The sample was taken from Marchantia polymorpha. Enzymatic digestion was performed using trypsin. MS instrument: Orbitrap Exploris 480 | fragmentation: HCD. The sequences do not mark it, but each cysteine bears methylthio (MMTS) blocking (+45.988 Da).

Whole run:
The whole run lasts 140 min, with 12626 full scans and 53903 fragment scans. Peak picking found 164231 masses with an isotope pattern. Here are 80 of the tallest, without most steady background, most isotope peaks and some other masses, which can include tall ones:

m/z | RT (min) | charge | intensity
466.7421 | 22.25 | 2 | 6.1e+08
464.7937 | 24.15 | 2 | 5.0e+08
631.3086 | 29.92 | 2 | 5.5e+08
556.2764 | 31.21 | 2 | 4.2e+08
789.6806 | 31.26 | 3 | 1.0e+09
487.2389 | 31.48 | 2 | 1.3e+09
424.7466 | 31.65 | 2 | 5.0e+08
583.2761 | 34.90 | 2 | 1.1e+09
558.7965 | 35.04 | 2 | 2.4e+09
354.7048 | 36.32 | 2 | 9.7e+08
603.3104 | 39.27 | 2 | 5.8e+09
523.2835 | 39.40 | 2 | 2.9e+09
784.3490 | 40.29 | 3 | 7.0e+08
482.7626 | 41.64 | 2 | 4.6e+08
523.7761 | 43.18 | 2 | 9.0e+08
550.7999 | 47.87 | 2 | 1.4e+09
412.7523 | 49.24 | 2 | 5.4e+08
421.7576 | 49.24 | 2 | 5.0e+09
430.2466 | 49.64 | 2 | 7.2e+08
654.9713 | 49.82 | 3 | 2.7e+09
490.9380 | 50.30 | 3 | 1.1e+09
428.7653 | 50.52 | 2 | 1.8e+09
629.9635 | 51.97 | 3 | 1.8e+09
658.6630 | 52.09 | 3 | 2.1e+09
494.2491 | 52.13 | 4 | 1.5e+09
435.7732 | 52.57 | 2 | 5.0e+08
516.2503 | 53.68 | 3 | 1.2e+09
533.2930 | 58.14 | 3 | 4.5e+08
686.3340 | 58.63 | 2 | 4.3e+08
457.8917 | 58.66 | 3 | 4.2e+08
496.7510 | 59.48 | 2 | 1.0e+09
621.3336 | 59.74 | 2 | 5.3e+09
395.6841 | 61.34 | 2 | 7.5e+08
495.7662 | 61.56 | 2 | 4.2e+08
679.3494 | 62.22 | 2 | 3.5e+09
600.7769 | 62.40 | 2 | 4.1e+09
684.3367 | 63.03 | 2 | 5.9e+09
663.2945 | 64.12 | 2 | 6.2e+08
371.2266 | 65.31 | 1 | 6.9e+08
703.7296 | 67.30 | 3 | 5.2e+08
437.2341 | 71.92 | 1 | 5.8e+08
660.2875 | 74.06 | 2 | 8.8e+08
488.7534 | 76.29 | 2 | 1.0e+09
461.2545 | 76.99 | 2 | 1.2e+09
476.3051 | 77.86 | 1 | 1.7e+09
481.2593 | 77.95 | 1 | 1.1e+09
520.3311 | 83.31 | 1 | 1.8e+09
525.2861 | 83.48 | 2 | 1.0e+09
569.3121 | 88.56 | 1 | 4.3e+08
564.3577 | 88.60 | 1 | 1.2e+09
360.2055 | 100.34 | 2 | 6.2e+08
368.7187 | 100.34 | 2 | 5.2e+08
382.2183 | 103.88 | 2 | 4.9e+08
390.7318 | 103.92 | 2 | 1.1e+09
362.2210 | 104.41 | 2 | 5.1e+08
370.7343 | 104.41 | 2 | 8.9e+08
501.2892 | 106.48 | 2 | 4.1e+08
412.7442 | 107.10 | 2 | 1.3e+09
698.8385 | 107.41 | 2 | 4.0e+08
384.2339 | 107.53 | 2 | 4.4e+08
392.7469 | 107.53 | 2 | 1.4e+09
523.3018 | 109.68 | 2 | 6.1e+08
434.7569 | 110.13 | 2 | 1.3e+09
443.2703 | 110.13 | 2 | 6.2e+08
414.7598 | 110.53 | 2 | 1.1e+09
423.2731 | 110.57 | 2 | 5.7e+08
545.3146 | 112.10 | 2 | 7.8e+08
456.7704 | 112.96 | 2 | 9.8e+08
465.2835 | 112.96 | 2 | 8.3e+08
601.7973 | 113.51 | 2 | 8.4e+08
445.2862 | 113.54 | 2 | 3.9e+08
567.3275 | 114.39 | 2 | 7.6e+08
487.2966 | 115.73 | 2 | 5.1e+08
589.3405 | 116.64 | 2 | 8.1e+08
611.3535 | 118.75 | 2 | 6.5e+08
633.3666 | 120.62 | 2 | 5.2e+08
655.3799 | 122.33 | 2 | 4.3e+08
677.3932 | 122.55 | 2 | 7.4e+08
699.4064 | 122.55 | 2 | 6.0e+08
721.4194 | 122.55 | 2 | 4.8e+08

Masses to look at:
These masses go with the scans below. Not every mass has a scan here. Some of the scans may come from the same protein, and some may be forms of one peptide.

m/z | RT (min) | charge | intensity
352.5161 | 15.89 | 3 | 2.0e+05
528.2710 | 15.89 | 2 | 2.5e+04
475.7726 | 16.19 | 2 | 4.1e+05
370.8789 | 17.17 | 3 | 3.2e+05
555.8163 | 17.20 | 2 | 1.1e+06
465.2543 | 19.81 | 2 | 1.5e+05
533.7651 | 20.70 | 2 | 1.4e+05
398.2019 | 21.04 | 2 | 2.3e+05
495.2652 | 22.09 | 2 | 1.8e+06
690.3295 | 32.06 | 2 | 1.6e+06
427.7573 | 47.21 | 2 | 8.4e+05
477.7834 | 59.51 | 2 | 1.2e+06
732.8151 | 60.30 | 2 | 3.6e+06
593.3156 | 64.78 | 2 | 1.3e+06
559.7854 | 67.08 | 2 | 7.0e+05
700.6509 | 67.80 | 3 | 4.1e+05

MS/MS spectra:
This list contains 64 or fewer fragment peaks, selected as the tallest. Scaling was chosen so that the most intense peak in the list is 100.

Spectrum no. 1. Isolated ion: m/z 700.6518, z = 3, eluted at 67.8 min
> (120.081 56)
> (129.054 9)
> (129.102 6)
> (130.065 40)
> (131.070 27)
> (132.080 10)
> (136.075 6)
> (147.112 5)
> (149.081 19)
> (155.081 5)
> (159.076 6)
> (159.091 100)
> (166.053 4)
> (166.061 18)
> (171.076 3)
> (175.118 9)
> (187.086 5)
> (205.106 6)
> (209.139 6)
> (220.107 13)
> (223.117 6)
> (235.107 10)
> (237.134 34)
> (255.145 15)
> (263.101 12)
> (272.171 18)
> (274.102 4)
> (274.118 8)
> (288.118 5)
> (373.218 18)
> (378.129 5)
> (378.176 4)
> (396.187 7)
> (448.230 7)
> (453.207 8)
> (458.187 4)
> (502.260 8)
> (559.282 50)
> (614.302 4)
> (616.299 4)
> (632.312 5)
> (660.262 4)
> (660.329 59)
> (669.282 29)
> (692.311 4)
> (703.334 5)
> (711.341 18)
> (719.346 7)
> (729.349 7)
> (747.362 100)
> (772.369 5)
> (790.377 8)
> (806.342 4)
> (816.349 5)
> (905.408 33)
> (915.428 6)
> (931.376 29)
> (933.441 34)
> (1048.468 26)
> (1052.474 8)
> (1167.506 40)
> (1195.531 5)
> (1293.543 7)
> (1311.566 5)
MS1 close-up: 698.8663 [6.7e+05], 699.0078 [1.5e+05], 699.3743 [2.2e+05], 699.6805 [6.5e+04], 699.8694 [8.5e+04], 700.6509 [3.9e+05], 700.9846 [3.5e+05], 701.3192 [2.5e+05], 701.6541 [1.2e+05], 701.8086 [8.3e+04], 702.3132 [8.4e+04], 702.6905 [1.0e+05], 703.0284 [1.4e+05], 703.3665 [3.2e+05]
First choice: VHPGGPSSADFDWSTGETPR (prob. 99%)
From: MBD domain-containing protein (AXG93_3102s1610, A0A176W8J5)
What each peak is: y1 175.118 | y2 272.171 | y3 373.218 | y4 502.260 | y5 559.282 | y6 660.329 | y7 747.362 | y8 933.441 | y9 1048.468 | y10 1195.531 | b2 237.134 | b5 448.230 | b7 632.312 | b8 719.346 | b9 790.377 | b10 905.408 | b10(2+) 453.207 | b11 1052.474 | b12 1167.506 | y2-NH3 255.145 | y7-H2O 729.349 | y8-H2O 915.428 | y11-NH3 1293.543 | b7-H2O 614.302 | b9-H2O 772.369 | a2 209.139 | internal-PG 155.081 | internal-SA 159.076 | internal-DF-CO 235.107 | internal-DF 263.101 | internal-SAD 274.102 | internal-WS 274.118 | internal-TGE 288.118 | internal-DFD 378.129 | internal-PGGPS 396.187 | internal-PSSAD 458.187 | Imm-F 120.081 | Imm-W 159.091

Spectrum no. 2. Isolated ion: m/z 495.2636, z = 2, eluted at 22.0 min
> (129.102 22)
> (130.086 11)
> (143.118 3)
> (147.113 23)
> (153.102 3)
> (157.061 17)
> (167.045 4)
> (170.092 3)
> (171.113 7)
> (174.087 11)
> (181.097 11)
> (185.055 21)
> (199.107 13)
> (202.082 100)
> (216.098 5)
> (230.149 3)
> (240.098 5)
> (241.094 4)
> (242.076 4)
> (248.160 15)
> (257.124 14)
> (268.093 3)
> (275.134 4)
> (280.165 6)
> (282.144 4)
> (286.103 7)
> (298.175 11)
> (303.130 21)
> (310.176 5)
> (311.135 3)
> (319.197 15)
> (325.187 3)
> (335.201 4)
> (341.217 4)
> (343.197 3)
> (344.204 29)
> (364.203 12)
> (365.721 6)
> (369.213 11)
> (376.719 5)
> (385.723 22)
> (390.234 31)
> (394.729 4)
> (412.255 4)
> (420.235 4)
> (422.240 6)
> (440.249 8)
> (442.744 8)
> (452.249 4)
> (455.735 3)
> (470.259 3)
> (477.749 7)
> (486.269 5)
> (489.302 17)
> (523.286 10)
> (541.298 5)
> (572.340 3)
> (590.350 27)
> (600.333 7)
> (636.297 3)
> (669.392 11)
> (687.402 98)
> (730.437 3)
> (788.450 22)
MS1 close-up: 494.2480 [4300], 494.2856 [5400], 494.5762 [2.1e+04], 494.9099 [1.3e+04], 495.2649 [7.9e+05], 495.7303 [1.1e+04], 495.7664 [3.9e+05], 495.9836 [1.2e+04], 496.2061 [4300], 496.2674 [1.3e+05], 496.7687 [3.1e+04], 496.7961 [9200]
First choice: SNTPTVAATK (prob. 99%)
From: Calcium load-activated calcium channel (AXG93_4019s1010, A0A176WLU3)
What each peak is: y1 147.113 | y2 248.160 | y3 319.197 | y4 390.234 | y5 489.302 | y6 590.350 | y7 687.402 | y7(2+) 344.204 | y8 788.450 | y8(2+) 394.729 | b2 202.082 | b3 303.130 | y1-H2O 129.102 | y1-NH3 130.086 | y2-H2O 230.149 | y6-H2O 572.340 | y7-H2O 669.392 | y7-H2O(2+) 335.201 | y8-H2O(2+) 385.723 | y9-H2O(2+) 442.744 | b2-NH3 185.055 | b3-NH3 286.103 | a2 174.087 | a3 275.134 | internal-VA-CO 143.118 | internal-VA 171.113 | internal-TP-H2O 181.097 | internal-TP 199.107 | internal-NT 216.098 | internal-PTV-H2O 280.165 | internal-PTV 298.175 | internal-TVAA 343.197 | internal-PTVA 369.213 | internal-PTVAA 440.249 | internal-PTVAAT 541.298

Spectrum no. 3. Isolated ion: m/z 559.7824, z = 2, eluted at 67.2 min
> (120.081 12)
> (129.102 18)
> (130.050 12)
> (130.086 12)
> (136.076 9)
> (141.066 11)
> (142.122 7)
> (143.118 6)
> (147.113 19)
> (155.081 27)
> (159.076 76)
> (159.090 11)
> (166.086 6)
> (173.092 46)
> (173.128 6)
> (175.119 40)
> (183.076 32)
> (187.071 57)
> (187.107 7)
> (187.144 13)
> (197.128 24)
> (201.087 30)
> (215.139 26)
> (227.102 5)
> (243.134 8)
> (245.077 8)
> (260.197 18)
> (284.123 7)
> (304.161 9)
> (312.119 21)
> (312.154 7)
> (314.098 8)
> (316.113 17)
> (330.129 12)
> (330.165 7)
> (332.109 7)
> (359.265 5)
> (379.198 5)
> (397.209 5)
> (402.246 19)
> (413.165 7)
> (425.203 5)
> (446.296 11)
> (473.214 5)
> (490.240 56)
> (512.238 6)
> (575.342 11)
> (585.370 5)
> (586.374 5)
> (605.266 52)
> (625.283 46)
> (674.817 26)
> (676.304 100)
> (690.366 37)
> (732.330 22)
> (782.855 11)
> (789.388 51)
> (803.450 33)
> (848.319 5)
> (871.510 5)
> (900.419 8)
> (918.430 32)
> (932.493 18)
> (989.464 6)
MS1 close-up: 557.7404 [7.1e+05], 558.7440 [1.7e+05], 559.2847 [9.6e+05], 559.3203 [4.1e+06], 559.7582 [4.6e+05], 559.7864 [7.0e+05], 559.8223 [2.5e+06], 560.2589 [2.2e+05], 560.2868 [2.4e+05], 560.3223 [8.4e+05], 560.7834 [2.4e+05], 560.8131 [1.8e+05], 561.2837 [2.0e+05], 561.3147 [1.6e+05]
First choice: DAELDESVLK (prob. 99%)
From: ABC transporter domain-containing protein (Mp_6g20200, A0AAF6BU34)
What each peak is: y1 147.113 | y2 260.197 | y3 359.265 | y4 446.296 | y5 575.342 | y6 690.366 | y7 803.450 | y8 932.493 | b2 187.071 | b3 316.113 | y1-H2O 129.102 | y1-NH3 130.086 | a2 159.076 | internal-DES-H2O 314.098 | internal-DES 332.109

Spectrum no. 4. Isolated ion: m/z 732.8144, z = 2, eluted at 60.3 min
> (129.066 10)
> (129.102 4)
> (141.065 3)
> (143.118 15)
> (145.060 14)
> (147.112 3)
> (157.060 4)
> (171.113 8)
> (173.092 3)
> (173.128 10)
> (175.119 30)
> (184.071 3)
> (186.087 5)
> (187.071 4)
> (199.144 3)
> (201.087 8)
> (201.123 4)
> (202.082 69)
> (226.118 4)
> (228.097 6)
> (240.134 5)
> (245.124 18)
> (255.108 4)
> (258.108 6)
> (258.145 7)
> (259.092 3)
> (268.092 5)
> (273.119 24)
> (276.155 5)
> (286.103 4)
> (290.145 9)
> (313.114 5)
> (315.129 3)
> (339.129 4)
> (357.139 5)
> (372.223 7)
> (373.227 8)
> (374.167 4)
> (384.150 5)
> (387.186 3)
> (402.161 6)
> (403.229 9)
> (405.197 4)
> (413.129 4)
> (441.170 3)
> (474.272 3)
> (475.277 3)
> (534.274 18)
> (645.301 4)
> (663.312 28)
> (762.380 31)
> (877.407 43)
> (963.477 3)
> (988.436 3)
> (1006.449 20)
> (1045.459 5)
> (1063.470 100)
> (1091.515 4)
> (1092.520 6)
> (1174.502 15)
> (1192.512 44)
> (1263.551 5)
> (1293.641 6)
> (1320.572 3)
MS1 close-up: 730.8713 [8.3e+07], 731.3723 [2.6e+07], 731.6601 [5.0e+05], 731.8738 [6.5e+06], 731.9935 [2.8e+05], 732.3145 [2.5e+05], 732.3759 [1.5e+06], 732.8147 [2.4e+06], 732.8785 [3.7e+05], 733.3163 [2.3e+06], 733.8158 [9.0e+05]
First choice: SGGAEGEDVEMLDR (prob. 99%)
From: Protease Do-like PDZ domain-containing protein (AXG93_2839s1370, A0A176VFF4)
What each peak is: y1 175.119 | y2 290.145 | y3 403.229 | y4 534.274 | y5 663.312 | y6 762.380 | y7 877.407 | y8 1006.449 | y9 1063.470 | y10 1192.512 | y11 1263.551 | y12 1320.572 | b2 145.060 | b3 202.082 | b4 273.119 | b5 402.161 | y5-H2O 645.301 | y8-H2O 988.436 | y9-H2O 1045.459 | y10-H2O 1174.502 | b3-H2O 184.071 | b4-H2O 255.108 | b5-H2O 384.150 | b6-H2O 441.170 | a4 245.124 | a5 374.167 | internal-GA 129.066 | internal-AE-CO 173.092 | internal-GGA 186.087 | internal-EG 187.071 | internal-AE 201.087 | internal-GAE 258.108 | internal-GGAE 315.129

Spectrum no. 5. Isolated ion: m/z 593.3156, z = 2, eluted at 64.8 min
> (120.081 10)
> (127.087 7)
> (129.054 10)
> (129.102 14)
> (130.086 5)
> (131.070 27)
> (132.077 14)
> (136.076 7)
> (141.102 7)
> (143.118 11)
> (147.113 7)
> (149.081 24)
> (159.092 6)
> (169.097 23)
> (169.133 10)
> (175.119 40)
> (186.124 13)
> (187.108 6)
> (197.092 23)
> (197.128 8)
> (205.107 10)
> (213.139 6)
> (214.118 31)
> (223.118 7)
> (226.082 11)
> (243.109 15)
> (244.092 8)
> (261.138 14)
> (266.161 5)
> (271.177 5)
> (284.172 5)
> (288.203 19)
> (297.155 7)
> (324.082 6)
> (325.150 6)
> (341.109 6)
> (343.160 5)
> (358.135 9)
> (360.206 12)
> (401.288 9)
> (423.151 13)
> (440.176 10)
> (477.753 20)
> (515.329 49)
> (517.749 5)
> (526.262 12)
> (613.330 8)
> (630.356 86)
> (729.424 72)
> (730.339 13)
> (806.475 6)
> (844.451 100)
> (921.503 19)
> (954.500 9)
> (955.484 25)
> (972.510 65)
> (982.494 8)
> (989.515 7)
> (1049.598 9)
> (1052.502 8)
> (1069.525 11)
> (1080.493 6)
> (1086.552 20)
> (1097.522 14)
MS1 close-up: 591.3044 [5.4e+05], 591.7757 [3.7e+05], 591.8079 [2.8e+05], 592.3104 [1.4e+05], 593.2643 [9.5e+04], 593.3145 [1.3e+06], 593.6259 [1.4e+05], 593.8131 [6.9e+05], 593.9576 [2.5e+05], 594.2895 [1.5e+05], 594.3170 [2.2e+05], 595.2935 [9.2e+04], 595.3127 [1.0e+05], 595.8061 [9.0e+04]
First choice: VNQDVDNLLR (prob. 99%)
From: ATP synthase delta chain, chloroplastic (Mp_6g06680, A0AAF6BP87)
What each peak is: y1 175.119 | y2 288.203 | y3 401.288 | y4 515.329 | y5 630.356 | y6 729.424 | y7 844.451 | y8 972.510 | y9 1086.552 | b2 214.118 | y2-NH3 271.177 | y5-NH3 613.330 | y8-H2O 954.500 | y8-NH3 955.484 | y8-H2O(2+) 477.753 | y9-NH3 1069.525 | b2-NH3 197.092 | b3-NH3 325.150 | b4-NH3 440.176 | a2 186.124 | internal-NQ 243.109 | internal-QD 244.092 | internal-QDV 343.160 | internal-NQD 358.135

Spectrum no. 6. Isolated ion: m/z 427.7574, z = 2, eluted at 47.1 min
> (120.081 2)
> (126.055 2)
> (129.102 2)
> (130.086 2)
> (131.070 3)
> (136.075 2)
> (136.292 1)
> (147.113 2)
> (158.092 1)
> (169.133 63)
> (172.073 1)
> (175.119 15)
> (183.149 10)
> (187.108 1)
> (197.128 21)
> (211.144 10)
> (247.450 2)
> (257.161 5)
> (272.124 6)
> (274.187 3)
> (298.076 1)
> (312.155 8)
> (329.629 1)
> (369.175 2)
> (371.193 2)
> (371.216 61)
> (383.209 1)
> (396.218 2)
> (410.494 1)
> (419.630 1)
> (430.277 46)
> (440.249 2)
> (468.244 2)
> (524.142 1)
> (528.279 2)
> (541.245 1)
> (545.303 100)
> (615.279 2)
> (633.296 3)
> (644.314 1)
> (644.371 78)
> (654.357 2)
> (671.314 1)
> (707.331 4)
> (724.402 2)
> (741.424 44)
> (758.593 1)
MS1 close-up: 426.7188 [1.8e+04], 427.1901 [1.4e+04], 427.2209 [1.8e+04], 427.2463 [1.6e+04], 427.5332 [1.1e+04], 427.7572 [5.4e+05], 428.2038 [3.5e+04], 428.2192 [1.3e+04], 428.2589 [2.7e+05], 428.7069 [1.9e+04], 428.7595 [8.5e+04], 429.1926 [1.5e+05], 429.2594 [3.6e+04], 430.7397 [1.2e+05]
First choice: IPVDGVVR (prob. 99%)
From: HMA domain-containing protein (AXG93_1217s1280, A0A176VVL3)
What each peak is: y1 175.119 | y2 274.187 | y4 430.277 | y5 545.303 | y6 644.371 | y7 741.424 | y7(2+) 371.216 | b2 211.144 | y1-NH3 158.092 | y2-NH3 257.161 | y5-NH3 528.279 | y7-NH3 724.402 | a2 183.149 | internal-PV-CO 169.133 | internal-PV 197.128 | internal-VDG 272.124 | internal-PVD 312.155 | internal-PVDG 369.175 | internal-VDGV 371.193 | internal-PVDGV 468.244

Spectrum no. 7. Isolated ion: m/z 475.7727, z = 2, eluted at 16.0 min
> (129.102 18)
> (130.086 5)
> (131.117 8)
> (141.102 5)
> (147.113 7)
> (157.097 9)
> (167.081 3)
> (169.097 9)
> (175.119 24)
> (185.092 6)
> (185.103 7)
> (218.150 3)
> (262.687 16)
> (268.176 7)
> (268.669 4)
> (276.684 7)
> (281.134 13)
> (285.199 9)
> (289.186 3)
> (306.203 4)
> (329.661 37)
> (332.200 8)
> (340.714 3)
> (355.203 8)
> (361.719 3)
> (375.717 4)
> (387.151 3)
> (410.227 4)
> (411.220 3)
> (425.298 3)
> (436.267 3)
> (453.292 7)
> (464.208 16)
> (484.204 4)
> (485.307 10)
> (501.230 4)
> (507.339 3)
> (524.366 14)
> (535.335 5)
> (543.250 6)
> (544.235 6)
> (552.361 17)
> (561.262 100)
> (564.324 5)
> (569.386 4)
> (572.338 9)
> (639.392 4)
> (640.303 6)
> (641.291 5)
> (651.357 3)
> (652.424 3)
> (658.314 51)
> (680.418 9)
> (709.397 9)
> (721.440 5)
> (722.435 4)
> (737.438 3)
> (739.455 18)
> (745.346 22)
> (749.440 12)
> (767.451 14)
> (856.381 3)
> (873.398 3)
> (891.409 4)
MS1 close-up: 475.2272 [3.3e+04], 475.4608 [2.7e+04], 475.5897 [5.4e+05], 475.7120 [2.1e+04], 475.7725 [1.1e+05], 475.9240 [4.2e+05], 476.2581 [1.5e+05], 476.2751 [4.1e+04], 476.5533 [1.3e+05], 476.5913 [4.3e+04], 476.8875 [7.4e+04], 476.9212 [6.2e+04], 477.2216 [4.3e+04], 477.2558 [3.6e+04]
First choice: LQHSPVAAK (prob. 90%)
From: ATP synthase delta chain, chloroplastic (Mp_6g06680, A0AAF6BP87)
What each peak is: y1 147.113 | y2 218.150 | y3 289.186 | y5 485.307 | y6 572.338 | y7 709.397 | y7(2+) 355.203 | y1-H2O 129.102 | y1-NH3 130.086 | y8-H2O(2+) 410.227
Likely interfering peptide: KRPAVQSPPSSDR/3 at m/z 475.59, with y1 175.119 | b4 453.292 | y4 464.208 | b5 552.361 | y5 561.262 | y6 658.314 | b6 680.418 | y7 745.346 | b7 767.451 | y8 873.398

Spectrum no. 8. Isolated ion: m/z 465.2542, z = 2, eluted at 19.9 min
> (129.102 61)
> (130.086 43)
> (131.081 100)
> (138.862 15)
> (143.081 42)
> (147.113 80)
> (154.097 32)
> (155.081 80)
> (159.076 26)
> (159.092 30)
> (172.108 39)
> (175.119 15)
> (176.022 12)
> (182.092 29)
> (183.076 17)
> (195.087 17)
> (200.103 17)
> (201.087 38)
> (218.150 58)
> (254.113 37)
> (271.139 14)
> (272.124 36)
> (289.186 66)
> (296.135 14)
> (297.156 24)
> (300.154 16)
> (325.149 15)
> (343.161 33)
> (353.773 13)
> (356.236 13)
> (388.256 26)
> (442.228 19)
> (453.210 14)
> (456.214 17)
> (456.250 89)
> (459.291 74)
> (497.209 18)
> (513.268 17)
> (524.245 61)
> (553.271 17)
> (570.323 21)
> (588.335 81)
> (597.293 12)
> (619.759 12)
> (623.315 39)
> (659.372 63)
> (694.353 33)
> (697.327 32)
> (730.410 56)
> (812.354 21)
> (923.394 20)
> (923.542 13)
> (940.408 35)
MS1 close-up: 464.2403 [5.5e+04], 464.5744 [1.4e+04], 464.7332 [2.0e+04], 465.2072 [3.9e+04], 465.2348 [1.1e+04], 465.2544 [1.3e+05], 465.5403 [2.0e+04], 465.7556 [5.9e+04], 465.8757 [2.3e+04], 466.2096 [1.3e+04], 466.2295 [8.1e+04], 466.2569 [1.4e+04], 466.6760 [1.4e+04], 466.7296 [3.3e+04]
First choice: QAAAEAVAAK (prob. 99%)
From: HMA domain-containing protein (AXG93_1217s1280, A0A176VVL3)
What each peak is: y1 147.113 | y2 218.150 | y3 289.186 | y4 388.256 | y5 459.291 | y6 588.335 | y7 659.372 | y8 730.410 | b2 200.103 | b3 271.139 | y1-H2O 129.102 | y1-NH3 130.086 | y6-H2O 570.323 | b2-H2O 182.092 | b2-NH3 183.076 | b3-NH3 254.113 | b4-NH3 325.149 | b5-H2O 453.210 | b6-H2O 524.245 | b7-H2O 623.315 | b8-H2O 694.353 | a2 172.108 | precursor-H2O(2+) 456.250 | internal-AA 143.081 | internal-AE 201.087 | internal-AAE 272.124 | internal-EAV 300.154 | internal-AAAE 343.161

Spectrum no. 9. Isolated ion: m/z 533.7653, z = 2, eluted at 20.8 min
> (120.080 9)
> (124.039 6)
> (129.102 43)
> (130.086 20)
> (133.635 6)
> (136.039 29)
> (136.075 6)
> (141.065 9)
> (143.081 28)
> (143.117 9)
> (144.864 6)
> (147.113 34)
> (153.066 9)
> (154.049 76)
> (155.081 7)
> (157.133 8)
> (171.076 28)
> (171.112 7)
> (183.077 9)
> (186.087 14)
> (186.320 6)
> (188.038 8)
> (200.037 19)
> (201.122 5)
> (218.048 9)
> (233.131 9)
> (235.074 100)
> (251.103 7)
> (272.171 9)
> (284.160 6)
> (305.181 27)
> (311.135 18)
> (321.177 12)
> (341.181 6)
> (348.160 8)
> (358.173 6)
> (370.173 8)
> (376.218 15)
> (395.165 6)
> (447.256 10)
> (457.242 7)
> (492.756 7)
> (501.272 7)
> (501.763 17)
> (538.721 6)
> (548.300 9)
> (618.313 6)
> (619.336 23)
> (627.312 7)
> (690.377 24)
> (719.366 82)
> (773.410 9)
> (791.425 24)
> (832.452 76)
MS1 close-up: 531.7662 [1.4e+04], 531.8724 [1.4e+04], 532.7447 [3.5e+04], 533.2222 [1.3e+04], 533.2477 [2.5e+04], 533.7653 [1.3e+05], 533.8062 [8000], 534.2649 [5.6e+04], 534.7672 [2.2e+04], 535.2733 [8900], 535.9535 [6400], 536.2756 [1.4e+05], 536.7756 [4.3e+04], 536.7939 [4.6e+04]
First choice: SM[+15.9949]LGQSAASAK (prob. 75%)
From: Probable Ufm1-specific protease (AXG93_4182s1340, A0A176VHB0), if the peptide is right
What each peak is: y1 147.113 | y3 305.181 | y4 376.218 | y5 447.256 | y8 719.366 | y9 832.452 | b2 235.074 | b3 348.160 | y1-H2O 129.102 | y1-NH3 130.086 | y2-NH3 201.122 | b2-CH4SO 171.076 | b3-CH4SO 284.160 | b4-CH4SO 341.181 | b7-CH4SO 627.312 | precursor-CH4SO(2+) 501.763 | internal-QSAA 358.173

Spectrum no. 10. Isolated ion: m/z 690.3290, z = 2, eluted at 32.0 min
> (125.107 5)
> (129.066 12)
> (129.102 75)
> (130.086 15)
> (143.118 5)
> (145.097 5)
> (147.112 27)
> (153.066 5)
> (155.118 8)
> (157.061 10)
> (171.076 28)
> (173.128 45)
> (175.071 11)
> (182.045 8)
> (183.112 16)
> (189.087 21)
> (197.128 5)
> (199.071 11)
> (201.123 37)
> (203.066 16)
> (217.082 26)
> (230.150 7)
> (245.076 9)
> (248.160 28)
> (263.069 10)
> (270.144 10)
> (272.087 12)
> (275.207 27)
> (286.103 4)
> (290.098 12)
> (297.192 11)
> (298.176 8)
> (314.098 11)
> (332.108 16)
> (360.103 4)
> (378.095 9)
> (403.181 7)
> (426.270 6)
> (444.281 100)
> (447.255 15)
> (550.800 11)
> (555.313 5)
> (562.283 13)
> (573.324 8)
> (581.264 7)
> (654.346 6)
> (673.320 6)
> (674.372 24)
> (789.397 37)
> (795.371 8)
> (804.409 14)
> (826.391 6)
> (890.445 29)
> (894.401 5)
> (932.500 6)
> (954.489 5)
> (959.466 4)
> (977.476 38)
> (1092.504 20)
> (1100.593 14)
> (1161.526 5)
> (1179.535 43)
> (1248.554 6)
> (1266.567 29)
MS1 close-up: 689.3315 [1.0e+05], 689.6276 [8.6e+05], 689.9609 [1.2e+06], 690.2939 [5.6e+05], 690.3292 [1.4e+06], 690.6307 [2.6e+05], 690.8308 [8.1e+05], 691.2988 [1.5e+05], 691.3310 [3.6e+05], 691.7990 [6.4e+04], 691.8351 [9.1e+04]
First choice: LSSDSTDTEPVTK (prob. 99%)
From: MBD domain-containing protein (AXG93_3102s1610, A0A176W8J5)
What each peak is: y1 147.112 | y2 248.160 | y4 444.281 | y5 573.324 | y6 674.372 | y7 789.397 | y8 890.445 | y9 977.476 | y10 1092.504 | y11 1179.535 | y12 1266.567 | b2 201.123 | b4 403.181 | y1-H2O 129.102 | y1-NH3 130.086 | y2-H2O 230.150 | y4-H2O 426.270 | y5-H2O 555.313 | y9-H2O 959.466 | y11-H2O 1161.526 | y11-H2O(2+) 581.264 | y12-H2O 1248.554 | b2-H2O 183.112 | b3-H2O 270.144 | a2 173.128 | internal-SS-H2O 157.061 | internal-ST-H2O 171.076 | internal-SS 175.071 | internal-ST 189.087 | internal-PV 197.128 | internal-TD-H2O 199.071 | internal-SD 203.066 | internal-TD 217.082 | internal-SSD-H2O 272.087 | internal-SSD 290.098 | internal-PVT 298.176

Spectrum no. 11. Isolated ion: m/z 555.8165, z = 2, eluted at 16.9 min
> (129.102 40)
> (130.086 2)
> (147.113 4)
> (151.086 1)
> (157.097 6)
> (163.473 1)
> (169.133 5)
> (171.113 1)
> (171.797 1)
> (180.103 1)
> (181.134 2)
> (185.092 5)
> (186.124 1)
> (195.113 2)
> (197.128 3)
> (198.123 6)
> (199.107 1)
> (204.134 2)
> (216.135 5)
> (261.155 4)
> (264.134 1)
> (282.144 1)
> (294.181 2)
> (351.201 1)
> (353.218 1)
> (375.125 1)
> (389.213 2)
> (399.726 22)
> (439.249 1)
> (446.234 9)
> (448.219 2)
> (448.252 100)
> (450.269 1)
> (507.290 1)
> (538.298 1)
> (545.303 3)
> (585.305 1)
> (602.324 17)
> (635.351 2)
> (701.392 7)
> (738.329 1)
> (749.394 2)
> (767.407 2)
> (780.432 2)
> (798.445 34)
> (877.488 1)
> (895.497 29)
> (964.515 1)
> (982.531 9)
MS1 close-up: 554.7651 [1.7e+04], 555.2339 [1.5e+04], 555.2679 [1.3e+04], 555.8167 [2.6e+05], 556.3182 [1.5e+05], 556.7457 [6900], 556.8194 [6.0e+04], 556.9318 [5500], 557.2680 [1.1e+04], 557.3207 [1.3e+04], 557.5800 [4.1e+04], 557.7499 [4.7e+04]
First choice: KSPPVGVGQGGK (prob. 99%)
From: Protease Do-like PDZ domain-containing protein (AXG93_2839s1370, A0A176VFF4)
What each peak is: y1 147.113 | y2 204.134 | y3 261.155 | y4 389.213 | y5 446.234 | y6 545.303 | y7 602.324 | y8 701.392 | y8(2+) 351.201 | y9 798.445 | y9(2+) 399.726 | y10 895.497 | y10(2+) 448.252 | y11 982.531 | b2 216.135 | b11 964.515 | y1-H2O 129.102 | y1-NH3 130.086 | y2-H2O 186.124 | b2-H2O 198.123 | b2-NH3 199.107 | internal-VG 157.097 | internal-PV-CO 169.133 | internal-SP 185.092 | internal-PP 195.113 | internal-PV 197.128 | internal-SPP-H2O 264.134 | internal-SPP 282.144 | internal-PPV 294.181 | internal-PVGV 353.218 | internal-PPVGV 450.269 | internal-PPVGVG 507.290 | internal-PVGVGQ 538.298

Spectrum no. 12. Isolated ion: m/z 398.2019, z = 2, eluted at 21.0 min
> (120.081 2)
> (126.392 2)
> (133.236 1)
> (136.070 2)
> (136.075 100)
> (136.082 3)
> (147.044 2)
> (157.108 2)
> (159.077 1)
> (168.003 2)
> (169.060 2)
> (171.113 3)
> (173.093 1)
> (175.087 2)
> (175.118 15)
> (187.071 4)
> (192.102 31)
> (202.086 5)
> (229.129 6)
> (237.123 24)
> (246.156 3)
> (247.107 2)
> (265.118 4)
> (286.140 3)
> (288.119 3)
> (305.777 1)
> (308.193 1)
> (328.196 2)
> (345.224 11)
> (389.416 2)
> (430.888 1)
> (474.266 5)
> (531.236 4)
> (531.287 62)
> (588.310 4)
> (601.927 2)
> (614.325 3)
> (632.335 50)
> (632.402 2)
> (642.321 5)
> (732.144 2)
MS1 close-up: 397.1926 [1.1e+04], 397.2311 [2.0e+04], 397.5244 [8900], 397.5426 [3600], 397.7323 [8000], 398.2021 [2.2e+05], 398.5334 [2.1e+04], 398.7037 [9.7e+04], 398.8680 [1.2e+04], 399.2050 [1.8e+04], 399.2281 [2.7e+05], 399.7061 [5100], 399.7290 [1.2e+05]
First choice: YTGEVAR (prob. 99%)
From: Protease Do-like PDZ domain-containing protein (AXG93_2839s1370, A0A176VFF4)
What each peak is: y1 175.118 | y2 246.156 | y3 345.224 | y4 474.266 | y5 531.287 | y6 632.335 | b2 265.118 | y1-H2O 157.108 | y2-NH3 229.129 | y3-NH3 328.196 | y6-H2O 614.325 | b2-H2O 247.107 | a2 237.123 | internal-TG 159.077 | internal-GE-H2O 169.060 | internal-VA 171.113 | internal-GE 187.071 | internal-GEV 286.140 | internal-TGE 288.119 | Imm-Y 136.075

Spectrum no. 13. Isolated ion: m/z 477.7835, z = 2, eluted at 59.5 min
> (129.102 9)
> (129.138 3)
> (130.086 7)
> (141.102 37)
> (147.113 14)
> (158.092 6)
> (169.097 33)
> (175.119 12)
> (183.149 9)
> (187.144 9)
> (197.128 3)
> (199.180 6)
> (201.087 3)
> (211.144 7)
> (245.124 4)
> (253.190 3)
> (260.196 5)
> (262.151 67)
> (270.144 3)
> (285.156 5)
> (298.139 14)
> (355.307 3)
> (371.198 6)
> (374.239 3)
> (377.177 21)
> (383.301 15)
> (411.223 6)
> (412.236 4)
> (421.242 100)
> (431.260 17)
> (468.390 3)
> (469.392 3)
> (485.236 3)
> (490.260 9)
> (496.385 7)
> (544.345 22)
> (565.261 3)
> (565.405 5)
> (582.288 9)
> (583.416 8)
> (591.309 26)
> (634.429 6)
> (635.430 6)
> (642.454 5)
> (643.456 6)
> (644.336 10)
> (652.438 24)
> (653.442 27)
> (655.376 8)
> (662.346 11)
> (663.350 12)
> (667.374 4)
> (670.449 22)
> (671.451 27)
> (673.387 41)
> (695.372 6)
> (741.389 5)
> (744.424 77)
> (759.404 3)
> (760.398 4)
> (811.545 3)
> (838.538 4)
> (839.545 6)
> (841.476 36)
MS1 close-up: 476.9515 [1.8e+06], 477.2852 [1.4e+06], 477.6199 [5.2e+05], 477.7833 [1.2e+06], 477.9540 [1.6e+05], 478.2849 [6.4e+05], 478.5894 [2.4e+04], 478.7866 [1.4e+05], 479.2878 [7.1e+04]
First choice: IPAELGNLK (prob. 99%)
From: Uncharacterized protein (AXG93_1864s1120, A0A176WR33)
What each peak is: y1 147.113 | y2 260.196 | y3 374.239 | y4 431.260 | y5 544.345 | y6 673.387 | y7 744.424 | y8 841.476 | y8(2+) 421.242 | b2 211.144 | b4 411.223 | b7 695.372 | y1-H2O 129.102 | y1-NH3 130.086 | y6-H2O 655.376 | y8-H2O(2+) 412.236 | a2 183.149 | a7 667.374 | internal-PA-CO 141.102 | internal-PA 169.097 | internal-AE 201.087 | internal-LGN 285.156 | internal-PAE 298.139 | internal-PAELGN 582.288

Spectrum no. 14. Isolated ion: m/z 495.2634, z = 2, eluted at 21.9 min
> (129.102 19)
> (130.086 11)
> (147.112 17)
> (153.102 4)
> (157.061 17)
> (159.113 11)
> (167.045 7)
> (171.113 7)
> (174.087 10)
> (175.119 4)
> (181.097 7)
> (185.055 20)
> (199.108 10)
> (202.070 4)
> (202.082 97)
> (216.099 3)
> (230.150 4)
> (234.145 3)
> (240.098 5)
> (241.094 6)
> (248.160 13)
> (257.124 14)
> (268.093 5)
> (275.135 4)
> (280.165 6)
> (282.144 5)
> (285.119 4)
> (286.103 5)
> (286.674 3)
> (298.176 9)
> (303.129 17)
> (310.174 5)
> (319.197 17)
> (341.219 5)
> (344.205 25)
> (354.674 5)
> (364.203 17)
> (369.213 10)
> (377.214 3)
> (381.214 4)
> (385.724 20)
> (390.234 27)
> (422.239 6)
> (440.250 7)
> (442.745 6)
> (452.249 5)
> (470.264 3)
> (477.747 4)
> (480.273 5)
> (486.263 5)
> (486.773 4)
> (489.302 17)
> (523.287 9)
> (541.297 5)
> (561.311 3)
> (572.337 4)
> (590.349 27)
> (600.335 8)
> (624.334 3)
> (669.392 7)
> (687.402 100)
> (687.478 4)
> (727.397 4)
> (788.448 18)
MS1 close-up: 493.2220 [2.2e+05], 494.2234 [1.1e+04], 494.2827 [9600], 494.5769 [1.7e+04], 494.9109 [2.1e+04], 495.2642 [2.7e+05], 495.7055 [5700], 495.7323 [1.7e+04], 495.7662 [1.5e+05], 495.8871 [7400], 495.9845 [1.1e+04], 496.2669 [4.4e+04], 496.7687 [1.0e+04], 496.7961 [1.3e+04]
The same precursor as scan 2 and at about the same time. Shared peaks include scan 2's y2, y3, y4, y5, y6, y7, y7(2+) and y8.
First choice: SNTPTVAATK (prob. 99%)
From: Calcium load-activated calcium channel (AXG93_4019s1010, A0A176WLU3)
What each peak is: y1 147.112 | y2 248.160 | y3 319.197 | y4 390.234 | y5 489.302 | y6 590.349 | y7 687.402 | y7(2+) 344.205 | y8 788.448 | b2 202.082 | b3 303.129 | y1-H2O 129.102 | y1-NH3 130.086 | y2-H2O 230.150 | y6-H2O 572.337 | y6-H2O(2+) 286.674 | y7-H2O 669.392 | y8-H2O(2+) 385.724 | y9-H2O(2+) 442.745 | b2-NH3 185.055 | b3-H2O 285.119 | b3-NH3 286.103 | a2 174.087 | a3 275.135 | precursor-H2O(2+) 486.263 | internal-VA 171.113 | internal-TP-H2O 181.097 | internal-TP 199.108 | internal-NT 216.099 | internal-PTV-H2O 280.165 | internal-PTV 298.176 | internal-PTVA 369.213 | internal-PTVAA 440.250 | internal-PTVAAT 541.297

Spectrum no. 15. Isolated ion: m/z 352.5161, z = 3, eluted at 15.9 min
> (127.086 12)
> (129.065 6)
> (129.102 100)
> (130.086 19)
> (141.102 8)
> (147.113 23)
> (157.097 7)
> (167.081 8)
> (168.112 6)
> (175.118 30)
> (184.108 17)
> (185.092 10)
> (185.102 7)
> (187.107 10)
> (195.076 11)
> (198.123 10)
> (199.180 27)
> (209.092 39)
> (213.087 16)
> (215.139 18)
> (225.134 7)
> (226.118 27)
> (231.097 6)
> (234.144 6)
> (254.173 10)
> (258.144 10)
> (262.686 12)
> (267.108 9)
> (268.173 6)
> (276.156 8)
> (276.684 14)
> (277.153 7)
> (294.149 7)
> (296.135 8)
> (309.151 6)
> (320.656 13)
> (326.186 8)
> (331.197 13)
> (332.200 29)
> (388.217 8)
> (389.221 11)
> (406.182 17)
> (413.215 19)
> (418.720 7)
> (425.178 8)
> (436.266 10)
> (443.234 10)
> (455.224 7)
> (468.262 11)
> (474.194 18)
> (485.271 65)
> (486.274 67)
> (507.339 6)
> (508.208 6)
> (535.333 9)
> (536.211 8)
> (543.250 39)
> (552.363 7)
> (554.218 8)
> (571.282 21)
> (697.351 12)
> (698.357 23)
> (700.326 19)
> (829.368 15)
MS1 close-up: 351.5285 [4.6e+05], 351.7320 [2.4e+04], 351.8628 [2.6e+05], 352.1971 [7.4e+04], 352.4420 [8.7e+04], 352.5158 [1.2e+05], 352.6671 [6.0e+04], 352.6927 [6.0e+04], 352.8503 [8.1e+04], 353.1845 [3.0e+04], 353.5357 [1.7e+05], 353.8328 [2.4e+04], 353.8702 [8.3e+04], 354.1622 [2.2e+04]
First choice: IIEEGTHEK (prob. 99%)
From: Uncharacterized protein (Mp_1g19940, A0AAF6AS35)
What each peak is: y1 147.113 | y2 276.156 | y3 413.215 | y5 571.282 | y6 700.326 | y7 829.368 | b8(2+) 455.224 | y1-H2O 129.102 | y1-NH3 130.086 | y2-H2O 258.144 | y7-H2O(2+) 406.182 | a2 199.180
Likely interfering peptide: INKPDPGPSK/3 at m/z 351.53, with y2 234.144 | y3 331.197 | y4 388.217 | y5 485.271 | y7 697.351

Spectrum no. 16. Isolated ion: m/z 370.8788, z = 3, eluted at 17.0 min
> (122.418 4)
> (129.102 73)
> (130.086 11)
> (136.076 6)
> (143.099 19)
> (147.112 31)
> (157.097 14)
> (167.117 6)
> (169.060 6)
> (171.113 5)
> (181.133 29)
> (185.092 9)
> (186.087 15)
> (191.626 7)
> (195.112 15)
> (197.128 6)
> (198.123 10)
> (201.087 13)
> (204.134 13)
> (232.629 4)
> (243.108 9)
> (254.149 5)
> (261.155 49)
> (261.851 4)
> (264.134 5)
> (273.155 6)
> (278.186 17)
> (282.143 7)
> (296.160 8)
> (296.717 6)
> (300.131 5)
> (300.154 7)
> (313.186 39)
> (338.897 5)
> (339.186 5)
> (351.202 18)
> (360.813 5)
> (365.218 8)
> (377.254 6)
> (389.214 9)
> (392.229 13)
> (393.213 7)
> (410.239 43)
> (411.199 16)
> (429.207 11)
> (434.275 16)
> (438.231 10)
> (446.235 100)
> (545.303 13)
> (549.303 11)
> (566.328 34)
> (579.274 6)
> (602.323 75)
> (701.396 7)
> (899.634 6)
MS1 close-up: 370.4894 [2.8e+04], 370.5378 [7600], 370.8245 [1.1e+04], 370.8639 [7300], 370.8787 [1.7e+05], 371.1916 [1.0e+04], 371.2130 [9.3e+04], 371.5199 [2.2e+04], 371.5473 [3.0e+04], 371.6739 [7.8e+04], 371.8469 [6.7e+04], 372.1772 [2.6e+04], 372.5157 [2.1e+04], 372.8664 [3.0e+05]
The same neutral mass as scan 11, in a different charge state and at about the same time. Recurring here: that scan's y2, y3, y4, y5, y6, y7, y8 and y8(2+).
First choice: KSPPVGVGQGGK (prob. 99%)
From: Protease Do-like PDZ domain-containing protein (AXG93_2839s1370, A0A176VFF4)
What each peak is: y1 147.112 | y2 204.134 | y3 261.155 | y4 389.214 | y4(2+) 195.112 | y5 446.235 | y6 545.303 | y6(2+) 273.155 | y7 602.323 | y8 701.396 | y8(2+) 351.202 | b3 313.186 | b3(2+) 157.097 | b4 410.239 | b6 566.328 | y1-H2O 129.102 | y1-NH3 130.086 | y5-NH3 429.207 | b2-H2O 198.123 | b3-NH3 296.160 | b4-H2O 392.229 | b4-NH3 393.213 | b6-NH3 549.303 | internal-SP 185.092 | internal-GQ 186.087 | internal-PV 197.128 | internal-GQG 243.108 | internal-PVG 254.149 | internal-SPP-H2O 264.134 | internal-SPP 282.143 | internal-GQGG 300.131

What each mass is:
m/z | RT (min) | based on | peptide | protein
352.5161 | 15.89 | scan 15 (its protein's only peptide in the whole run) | IIEEGTHEK | Uncharacterized protein (A0AAF6AS35) (rests on one peptide)
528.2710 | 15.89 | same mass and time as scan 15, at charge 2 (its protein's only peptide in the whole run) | IIEEGTHEK | Uncharacterized protein (A0AAF6AS35) (rests on one peptide)
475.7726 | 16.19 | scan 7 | LQHSPVAAK | ATP synthase delta chain, chloroplastic (A0AAF6BP87)
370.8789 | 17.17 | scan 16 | KSPPVGVGQGGK | Protease Do-like PDZ domain-containing protein (A0A176VFF4)
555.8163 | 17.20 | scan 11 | KSPPVGVGQGGK | Protease Do-like PDZ domain-containing protein (A0A176VFF4)
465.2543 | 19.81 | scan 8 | QAAAEAVAAK | HMA domain-containing protein (A0A176VVL3)
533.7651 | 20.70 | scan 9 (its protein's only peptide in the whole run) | SM[+15.9949]LGQSAASAK (uncertain) | Probable Ufm1-specific protease (A0A176VHB0), if the peptide is right (rests on one peptide)
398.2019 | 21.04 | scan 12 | YTGEVAR | Protease Do-like PDZ domain-containing protein (A0A176VFF4)
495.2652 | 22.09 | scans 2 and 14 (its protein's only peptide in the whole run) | SNTPTVAATK | Calcium load-activated calcium channel (A0A176WLU3) (rests on one peptide)
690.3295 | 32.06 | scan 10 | LSSDSTDTEPVTK | MBD domain-containing protein (A0A176W8J5)
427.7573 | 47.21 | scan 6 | IPVDGVVR | HMA domain-containing protein (A0A176VVL3)
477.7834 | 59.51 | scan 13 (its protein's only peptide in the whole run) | IPAELGNLK | Uncharacterized protein (A0A176WR33) (rests on one peptide)
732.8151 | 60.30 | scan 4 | SGGAEGEDVEMLDR | Protease Do-like PDZ domain-containing protein (A0A176VFF4)
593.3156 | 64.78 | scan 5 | VNQDVDNLLR | ATP synthase delta chain, chloroplastic (A0AAF6BP87)
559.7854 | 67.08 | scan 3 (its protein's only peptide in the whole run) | DAELDESVLK | ABC transporter domain-containing protein (A0AAF6BU34) (rests on one peptide)
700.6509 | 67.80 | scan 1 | VHPGGPSSADFDWSTGETPR | MBD domain-containing protein (A0A176W8J5)

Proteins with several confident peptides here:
- Scans 1 and 10: 2 peptides of MBD domain-containing protein (AXG93_3102s1610, A0A176W8J5). These scans cover residues 66-85 and 96-108 of its 840 residues.
- Scans 4, 11, 12 and 16: 3 peptides of Protease Do-like PDZ domain-containing protein (AXG93_2839s1370, A0A176VFF4). These scans cover residues 50-63, 84-95 and 463-469 of its 640 residues.
- Scans 5 and 7: 2 peptides of ATP synthase delta chain, chloroplastic (Mp_6g06680, A0AAF6BP87). These scans cover residues 136-144 and 170-179 of its 358 residues.
- Scans 6 and 8: 2 peptides of HMA domain-containing protein (AXG93_1217s1280, A0A176VVL3). These scans cover residues 472-479 and 818-827 of its 1024 residues.